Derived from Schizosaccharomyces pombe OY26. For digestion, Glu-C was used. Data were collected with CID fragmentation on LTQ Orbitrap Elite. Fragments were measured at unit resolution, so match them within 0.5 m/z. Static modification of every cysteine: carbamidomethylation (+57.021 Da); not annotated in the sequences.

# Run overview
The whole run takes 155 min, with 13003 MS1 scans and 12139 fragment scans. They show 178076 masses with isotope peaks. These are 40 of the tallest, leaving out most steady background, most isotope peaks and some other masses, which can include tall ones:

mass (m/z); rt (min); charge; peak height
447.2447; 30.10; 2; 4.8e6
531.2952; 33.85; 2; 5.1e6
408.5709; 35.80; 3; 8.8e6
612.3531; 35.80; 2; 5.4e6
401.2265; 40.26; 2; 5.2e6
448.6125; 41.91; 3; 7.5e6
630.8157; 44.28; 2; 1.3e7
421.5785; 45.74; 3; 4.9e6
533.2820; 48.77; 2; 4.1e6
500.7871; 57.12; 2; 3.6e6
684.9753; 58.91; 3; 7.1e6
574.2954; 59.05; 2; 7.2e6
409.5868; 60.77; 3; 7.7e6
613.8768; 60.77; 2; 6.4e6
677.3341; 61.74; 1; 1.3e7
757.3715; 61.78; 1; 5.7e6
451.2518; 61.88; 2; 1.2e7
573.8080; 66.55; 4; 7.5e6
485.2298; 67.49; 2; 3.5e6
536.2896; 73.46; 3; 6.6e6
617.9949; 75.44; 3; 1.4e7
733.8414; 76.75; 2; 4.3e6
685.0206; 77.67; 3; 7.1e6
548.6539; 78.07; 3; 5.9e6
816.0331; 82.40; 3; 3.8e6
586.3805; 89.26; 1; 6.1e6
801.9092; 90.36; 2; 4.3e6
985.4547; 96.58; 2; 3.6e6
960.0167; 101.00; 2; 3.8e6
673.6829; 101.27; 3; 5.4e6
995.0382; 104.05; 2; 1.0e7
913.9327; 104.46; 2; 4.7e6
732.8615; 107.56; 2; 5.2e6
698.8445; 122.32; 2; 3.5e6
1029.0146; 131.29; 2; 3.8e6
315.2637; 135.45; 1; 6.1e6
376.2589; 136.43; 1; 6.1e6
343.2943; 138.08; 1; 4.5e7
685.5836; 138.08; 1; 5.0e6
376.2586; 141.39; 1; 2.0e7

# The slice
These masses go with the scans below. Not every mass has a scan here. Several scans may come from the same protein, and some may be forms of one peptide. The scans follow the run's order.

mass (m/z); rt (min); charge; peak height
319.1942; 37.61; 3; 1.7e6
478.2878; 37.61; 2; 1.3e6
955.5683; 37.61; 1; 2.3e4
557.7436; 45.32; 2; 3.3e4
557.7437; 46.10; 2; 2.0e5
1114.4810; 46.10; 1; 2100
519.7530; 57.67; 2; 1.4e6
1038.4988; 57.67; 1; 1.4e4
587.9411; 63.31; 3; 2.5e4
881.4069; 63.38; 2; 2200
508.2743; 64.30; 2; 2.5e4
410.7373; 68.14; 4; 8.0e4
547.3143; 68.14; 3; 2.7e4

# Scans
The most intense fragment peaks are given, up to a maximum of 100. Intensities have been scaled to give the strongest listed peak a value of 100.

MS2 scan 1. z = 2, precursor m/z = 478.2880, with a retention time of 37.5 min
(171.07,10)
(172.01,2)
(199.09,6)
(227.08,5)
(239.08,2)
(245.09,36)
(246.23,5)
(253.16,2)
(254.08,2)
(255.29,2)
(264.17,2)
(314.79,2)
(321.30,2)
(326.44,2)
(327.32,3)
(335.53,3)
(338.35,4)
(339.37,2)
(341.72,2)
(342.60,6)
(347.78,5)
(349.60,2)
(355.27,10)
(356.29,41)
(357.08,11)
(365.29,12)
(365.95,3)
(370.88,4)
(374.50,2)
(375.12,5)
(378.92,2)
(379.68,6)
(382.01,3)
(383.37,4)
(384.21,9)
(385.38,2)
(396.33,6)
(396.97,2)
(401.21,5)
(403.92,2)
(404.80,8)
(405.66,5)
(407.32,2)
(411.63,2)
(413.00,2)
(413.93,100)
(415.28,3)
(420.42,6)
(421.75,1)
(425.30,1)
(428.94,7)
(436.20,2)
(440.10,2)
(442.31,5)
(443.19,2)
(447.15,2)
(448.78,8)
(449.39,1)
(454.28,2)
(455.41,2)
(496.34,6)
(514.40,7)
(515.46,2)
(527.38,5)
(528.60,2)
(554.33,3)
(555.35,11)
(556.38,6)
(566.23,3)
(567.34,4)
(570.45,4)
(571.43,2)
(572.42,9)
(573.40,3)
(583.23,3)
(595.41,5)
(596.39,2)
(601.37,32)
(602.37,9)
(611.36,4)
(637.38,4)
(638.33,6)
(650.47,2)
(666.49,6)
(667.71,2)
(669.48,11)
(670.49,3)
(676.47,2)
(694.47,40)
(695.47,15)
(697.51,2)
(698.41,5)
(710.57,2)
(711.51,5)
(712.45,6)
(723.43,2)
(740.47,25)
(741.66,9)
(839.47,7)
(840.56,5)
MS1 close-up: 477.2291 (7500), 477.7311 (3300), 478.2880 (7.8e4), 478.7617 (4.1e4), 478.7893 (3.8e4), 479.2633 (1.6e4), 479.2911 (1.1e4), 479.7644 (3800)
Top candidate: VVRSLRPE
Estimated probability: 99%
Other contenders: none in contention
Protein: Probable ketol-acid reductoisomerase, mitochondrial (ilv5, P78827)
Labelled peaks:
245.09: y2
401.21: y3
514.40: y4
601.37: y5
199.09: b2
355.27: b3
442.31: b4
555.35: b5
711.51: b6
356.29: b6^2
404.80: b7^2
227.08: y2-H2O
384.21: y3-NH3
496.34: y4-H2O
740.47: y6-NH3
839.47: y7-NH3
694.47: b6-NH3
171.07: a2
327.32: a3
527.38: a5
385.38: y3-NH3+i
515.46: y4+i
602.37: y5+i
695.47: b6-NH3+i
741.66: y6-NH3+i
840.56: y7-NH3+i

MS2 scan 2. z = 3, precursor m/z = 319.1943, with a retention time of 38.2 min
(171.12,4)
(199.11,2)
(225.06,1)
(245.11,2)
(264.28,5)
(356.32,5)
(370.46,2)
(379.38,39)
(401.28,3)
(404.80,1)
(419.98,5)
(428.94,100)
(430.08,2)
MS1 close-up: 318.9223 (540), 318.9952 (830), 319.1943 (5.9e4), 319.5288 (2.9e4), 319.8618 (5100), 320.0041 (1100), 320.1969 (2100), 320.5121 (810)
Top candidate: VVRSLRPE
Estimated probability: 99%
Other contenders: none in contention
Protein: Probable ketol-acid reductoisomerase, mitochondrial (ilv5, P78827)
Labelled peaks:
401.28: y3
379.38: y6^2
428.94: y7^2
356.32: b6^2
419.98: y7-H2O^2
171.12: a2

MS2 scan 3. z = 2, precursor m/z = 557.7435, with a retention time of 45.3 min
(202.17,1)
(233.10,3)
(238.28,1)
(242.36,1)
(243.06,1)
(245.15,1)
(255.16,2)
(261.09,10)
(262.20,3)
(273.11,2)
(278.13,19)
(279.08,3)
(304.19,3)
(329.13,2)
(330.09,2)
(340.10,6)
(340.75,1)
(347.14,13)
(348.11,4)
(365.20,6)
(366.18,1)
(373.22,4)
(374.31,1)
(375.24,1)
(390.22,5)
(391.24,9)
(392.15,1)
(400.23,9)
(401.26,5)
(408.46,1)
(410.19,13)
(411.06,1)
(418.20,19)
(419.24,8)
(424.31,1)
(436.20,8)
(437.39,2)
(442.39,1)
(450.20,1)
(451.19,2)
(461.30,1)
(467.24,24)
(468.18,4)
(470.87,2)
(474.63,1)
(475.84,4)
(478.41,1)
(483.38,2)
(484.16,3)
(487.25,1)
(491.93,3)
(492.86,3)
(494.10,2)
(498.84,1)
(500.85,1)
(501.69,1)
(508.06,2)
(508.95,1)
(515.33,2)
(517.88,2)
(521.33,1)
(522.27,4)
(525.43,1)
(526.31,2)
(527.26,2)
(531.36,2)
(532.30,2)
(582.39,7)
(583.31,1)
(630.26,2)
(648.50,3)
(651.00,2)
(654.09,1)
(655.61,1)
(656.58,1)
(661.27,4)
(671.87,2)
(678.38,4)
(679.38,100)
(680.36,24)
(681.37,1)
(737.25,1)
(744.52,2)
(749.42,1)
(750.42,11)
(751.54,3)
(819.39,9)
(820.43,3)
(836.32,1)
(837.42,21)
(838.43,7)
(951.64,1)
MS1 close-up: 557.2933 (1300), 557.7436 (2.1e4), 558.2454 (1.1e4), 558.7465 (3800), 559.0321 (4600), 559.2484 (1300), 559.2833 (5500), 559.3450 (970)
Top candidate: YNSAPN[+0.9840]YRE
Estimated probability: 98%
Other contenders: none in contention
Protein: Probable ketol-acid reductoisomerase, mitochondrial (ilv5, P78827)
Labelled peaks:
304.19: y2
467.24: y3
582.39: y4
679.38: y5
750.42: y6
837.42: y7
278.13: b2
365.20: b3
436.20: b4
661.27: y5-H2O
819.39: y7-H2O
410.19: y7-H2O^2
261.09: b2-NH3
347.14: b3-H2O
418.20: b4-H2O
515.33: b5-H2O
366.18: b3+i
437.39: b4+i
468.18: y3+i
583.31: y4+i
680.36: y5+i
751.54: y6+i
838.43: y7+i

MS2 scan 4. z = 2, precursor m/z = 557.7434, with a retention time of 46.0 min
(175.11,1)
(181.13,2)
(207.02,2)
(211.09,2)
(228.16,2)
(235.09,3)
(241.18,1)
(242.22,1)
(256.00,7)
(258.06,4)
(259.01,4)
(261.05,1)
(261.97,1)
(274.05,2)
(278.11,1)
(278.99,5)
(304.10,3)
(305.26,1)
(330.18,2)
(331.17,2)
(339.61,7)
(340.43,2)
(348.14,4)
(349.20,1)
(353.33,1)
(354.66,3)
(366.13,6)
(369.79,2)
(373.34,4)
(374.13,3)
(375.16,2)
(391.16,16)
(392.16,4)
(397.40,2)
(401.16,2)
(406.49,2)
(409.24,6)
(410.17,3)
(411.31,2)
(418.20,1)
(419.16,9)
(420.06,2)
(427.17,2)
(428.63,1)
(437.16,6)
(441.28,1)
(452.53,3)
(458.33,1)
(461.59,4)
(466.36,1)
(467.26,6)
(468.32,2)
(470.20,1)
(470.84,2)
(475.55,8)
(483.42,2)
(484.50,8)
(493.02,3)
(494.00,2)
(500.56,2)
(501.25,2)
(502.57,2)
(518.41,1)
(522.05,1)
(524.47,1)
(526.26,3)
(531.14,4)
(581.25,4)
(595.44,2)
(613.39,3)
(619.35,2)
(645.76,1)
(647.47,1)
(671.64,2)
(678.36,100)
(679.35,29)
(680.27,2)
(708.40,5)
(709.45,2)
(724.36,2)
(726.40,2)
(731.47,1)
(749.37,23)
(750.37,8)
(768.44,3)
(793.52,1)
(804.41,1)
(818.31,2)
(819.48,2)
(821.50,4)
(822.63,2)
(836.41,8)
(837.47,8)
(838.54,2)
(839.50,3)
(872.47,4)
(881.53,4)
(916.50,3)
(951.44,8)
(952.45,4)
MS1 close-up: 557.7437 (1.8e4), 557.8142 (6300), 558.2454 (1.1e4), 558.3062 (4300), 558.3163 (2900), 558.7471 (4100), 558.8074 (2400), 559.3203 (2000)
Top candidate: YN[+0.9840]SAPNYRE
Estimated probability: 95%
Other contenders: none in contention
Protein: Probable ketol-acid reductoisomerase, mitochondrial (ilv5, P78827)
Labelled peaks:
304.10: y2
467.26: y3
581.25: y4
678.36: y5
749.37: y6
836.41: y7
951.44: y8
366.13: b3
437.16: b4
484.50: b8^2
348.14: b3-H2O
419.16: b4-H2O
468.32: y3+i
679.35: y5+i
750.37: y6+i
952.45: y8+i

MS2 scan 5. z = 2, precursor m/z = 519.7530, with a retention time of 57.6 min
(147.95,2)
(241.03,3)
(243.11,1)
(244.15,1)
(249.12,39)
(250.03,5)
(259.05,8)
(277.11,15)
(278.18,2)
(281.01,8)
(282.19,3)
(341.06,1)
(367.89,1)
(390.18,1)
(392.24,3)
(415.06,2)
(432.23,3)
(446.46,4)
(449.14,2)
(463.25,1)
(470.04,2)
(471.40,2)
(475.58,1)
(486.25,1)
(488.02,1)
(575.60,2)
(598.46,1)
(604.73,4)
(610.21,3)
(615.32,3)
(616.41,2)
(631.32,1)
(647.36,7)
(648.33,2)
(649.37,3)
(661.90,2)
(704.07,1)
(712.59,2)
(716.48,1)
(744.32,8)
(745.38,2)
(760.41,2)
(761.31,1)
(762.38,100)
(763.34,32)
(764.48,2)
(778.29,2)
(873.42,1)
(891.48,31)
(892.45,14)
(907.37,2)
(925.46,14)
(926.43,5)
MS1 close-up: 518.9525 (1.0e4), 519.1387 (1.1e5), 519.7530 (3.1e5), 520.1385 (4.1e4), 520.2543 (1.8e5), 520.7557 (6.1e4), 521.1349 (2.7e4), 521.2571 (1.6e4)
Top candidate: LYDKELEE
Estimated probability: 99%
Other contenders: none in contention
Protein: Probable ketol-acid reductoisomerase, mitochondrial (ilv5, P78827)
Labelled peaks:
147.95: y1
647.36: y5
762.38: y6
925.46: y7
392.24: b3
649.37: b5
891.48: b7
249.12: a2
259.05: y2-H2O or b2-H2O
277.11: y2 or b2
744.32: y6-H2O or b6-H2O
648.33: y5+i
763.34: y6+i
892.45: b7+i
926.43: y7+i

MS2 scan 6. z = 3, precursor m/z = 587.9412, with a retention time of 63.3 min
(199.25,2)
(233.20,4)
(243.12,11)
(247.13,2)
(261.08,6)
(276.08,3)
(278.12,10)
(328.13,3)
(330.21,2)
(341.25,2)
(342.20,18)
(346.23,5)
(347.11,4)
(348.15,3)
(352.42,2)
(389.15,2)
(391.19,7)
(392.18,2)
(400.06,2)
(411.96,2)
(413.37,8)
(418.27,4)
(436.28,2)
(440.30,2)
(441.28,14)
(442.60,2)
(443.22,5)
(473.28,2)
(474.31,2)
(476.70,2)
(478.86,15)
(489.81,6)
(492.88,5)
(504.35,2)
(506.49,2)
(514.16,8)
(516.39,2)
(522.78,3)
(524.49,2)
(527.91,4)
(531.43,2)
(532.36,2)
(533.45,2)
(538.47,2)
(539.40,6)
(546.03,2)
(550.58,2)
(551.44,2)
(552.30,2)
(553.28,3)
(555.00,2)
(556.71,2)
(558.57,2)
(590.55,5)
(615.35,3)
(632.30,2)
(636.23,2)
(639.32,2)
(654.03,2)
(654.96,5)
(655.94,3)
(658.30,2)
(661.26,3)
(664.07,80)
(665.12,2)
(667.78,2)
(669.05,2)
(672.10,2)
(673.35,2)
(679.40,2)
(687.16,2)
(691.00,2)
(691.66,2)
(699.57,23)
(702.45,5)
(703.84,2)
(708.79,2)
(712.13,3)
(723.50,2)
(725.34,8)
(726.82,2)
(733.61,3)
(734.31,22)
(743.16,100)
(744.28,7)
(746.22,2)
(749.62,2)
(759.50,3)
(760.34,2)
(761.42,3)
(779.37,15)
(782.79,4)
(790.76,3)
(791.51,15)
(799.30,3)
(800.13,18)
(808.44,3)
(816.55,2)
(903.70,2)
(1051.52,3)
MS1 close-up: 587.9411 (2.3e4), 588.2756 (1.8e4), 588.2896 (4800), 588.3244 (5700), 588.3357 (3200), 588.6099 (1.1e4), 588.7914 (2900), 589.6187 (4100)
Top candidate: YNSAPNYRELYDKE
Estimated probability: 99%
Other contenders: none in contention
Protein: Probable ketol-acid reductoisomerase, mitochondrial (ilv5, P78827)
Labelled peaks:
276.08: y2
391.19: y3
615.35: y9^2
664.07: y10^2
699.57: y11^2
743.16: y12^2
800.13: y13^2
278.12: b2
779.37: y6-NH3
734.31: y12-NH3^2 or y12-H2O^2
392.18: y3+i

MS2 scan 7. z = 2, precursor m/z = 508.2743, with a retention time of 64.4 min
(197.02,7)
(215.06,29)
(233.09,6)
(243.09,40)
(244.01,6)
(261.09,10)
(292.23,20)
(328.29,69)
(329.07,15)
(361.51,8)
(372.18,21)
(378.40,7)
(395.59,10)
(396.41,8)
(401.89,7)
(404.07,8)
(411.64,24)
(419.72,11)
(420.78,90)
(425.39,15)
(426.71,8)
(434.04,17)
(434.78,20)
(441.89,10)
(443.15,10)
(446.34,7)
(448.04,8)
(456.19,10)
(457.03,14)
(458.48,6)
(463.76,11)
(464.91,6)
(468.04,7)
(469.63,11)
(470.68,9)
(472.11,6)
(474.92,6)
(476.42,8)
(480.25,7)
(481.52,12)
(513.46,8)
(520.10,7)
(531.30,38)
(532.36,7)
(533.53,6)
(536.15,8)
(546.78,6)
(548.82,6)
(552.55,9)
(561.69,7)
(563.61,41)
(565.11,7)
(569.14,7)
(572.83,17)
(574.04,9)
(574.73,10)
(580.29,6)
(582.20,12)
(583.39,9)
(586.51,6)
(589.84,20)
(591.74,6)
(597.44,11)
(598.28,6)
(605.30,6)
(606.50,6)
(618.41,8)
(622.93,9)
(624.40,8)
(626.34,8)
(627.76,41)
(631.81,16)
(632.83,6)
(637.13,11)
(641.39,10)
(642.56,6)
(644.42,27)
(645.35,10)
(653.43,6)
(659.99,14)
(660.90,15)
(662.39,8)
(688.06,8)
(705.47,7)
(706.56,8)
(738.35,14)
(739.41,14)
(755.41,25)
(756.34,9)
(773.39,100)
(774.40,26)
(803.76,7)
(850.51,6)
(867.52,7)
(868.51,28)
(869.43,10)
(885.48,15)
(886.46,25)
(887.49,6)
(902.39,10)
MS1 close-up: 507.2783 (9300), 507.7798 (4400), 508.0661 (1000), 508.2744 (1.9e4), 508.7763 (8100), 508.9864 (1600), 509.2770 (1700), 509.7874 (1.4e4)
Top candidate: LEEIRNLE
Estimated probability: 99%
Other contenders: none in contention
Protein: Probable ketol-acid reductoisomerase, mitochondrial (ilv5, P78827)
Labelled peaks:
261.09: y2
531.30: y4
644.42: y5
773.39: y6
902.39: y7
243.09: b2
372.18: b3
641.39: b5
755.41: b6
868.51: b7
626.34: y5-H2O
885.48: y7-NH3
624.40: b5-NH3
738.35: b6-NH3
850.51: b7-H2O
215.06: a2
532.36: y4+i
642.56: b5+i
645.35: y5+i
756.34: b6+i
774.40: y6+i
869.43: b7+i

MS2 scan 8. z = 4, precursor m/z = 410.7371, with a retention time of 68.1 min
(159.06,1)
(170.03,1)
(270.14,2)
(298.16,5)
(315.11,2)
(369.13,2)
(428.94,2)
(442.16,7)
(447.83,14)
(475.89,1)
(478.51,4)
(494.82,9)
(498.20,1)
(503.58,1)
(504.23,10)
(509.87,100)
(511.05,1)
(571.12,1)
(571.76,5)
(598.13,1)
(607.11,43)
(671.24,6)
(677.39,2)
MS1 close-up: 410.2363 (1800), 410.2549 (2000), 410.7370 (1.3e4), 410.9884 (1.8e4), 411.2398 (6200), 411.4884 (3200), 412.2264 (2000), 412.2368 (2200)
Top candidate: IWKAGEVVRSLRPE
Estimated probability: 99%
Other contenders: none in contention
Protein: Probable ketol-acid reductoisomerase, mitochondrial (ilv5, P78827)
Labelled peaks:
478.51: y8^2
571.76: y10^2
607.11: y11^2
671.24: y12^2
447.83: y12^3
509.87: y13^3

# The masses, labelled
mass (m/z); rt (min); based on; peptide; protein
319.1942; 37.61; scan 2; VVRSLRPE; ilv5
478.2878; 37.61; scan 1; VVRSLRPE; ilv5
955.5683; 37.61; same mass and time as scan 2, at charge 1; VVRSLRPE; ilv5
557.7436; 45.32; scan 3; YNSAPN[+0.9840]YRE; ilv5
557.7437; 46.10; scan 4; YN[+0.9840]SAPNYRE; ilv5
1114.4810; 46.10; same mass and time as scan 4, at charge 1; YN[+0.9840]SAPNYRE; ilv5
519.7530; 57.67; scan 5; LYDKELEE; ilv5
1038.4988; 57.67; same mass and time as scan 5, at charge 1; LYDKELEE; ilv5
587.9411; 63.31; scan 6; YNSAPNYRELYDKE; ilv5
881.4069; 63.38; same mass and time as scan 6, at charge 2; YNSAPNYRELYDKE; ilv5
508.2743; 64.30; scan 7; LEEIRNLE; ilv5
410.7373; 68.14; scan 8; IWKAGEVVRSLRPE; ilv5
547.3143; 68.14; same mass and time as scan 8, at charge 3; IWKAGEVVRSLRPE; ilv5

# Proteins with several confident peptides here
- Scans 1, 2, 3, 4, 5, 6, 7 and 8: 6 peptides of Probable ketol-acid reductoisomerase, mitochondrial (ilv5, P78827). These scans cover residues 365-400 of its 404 residues.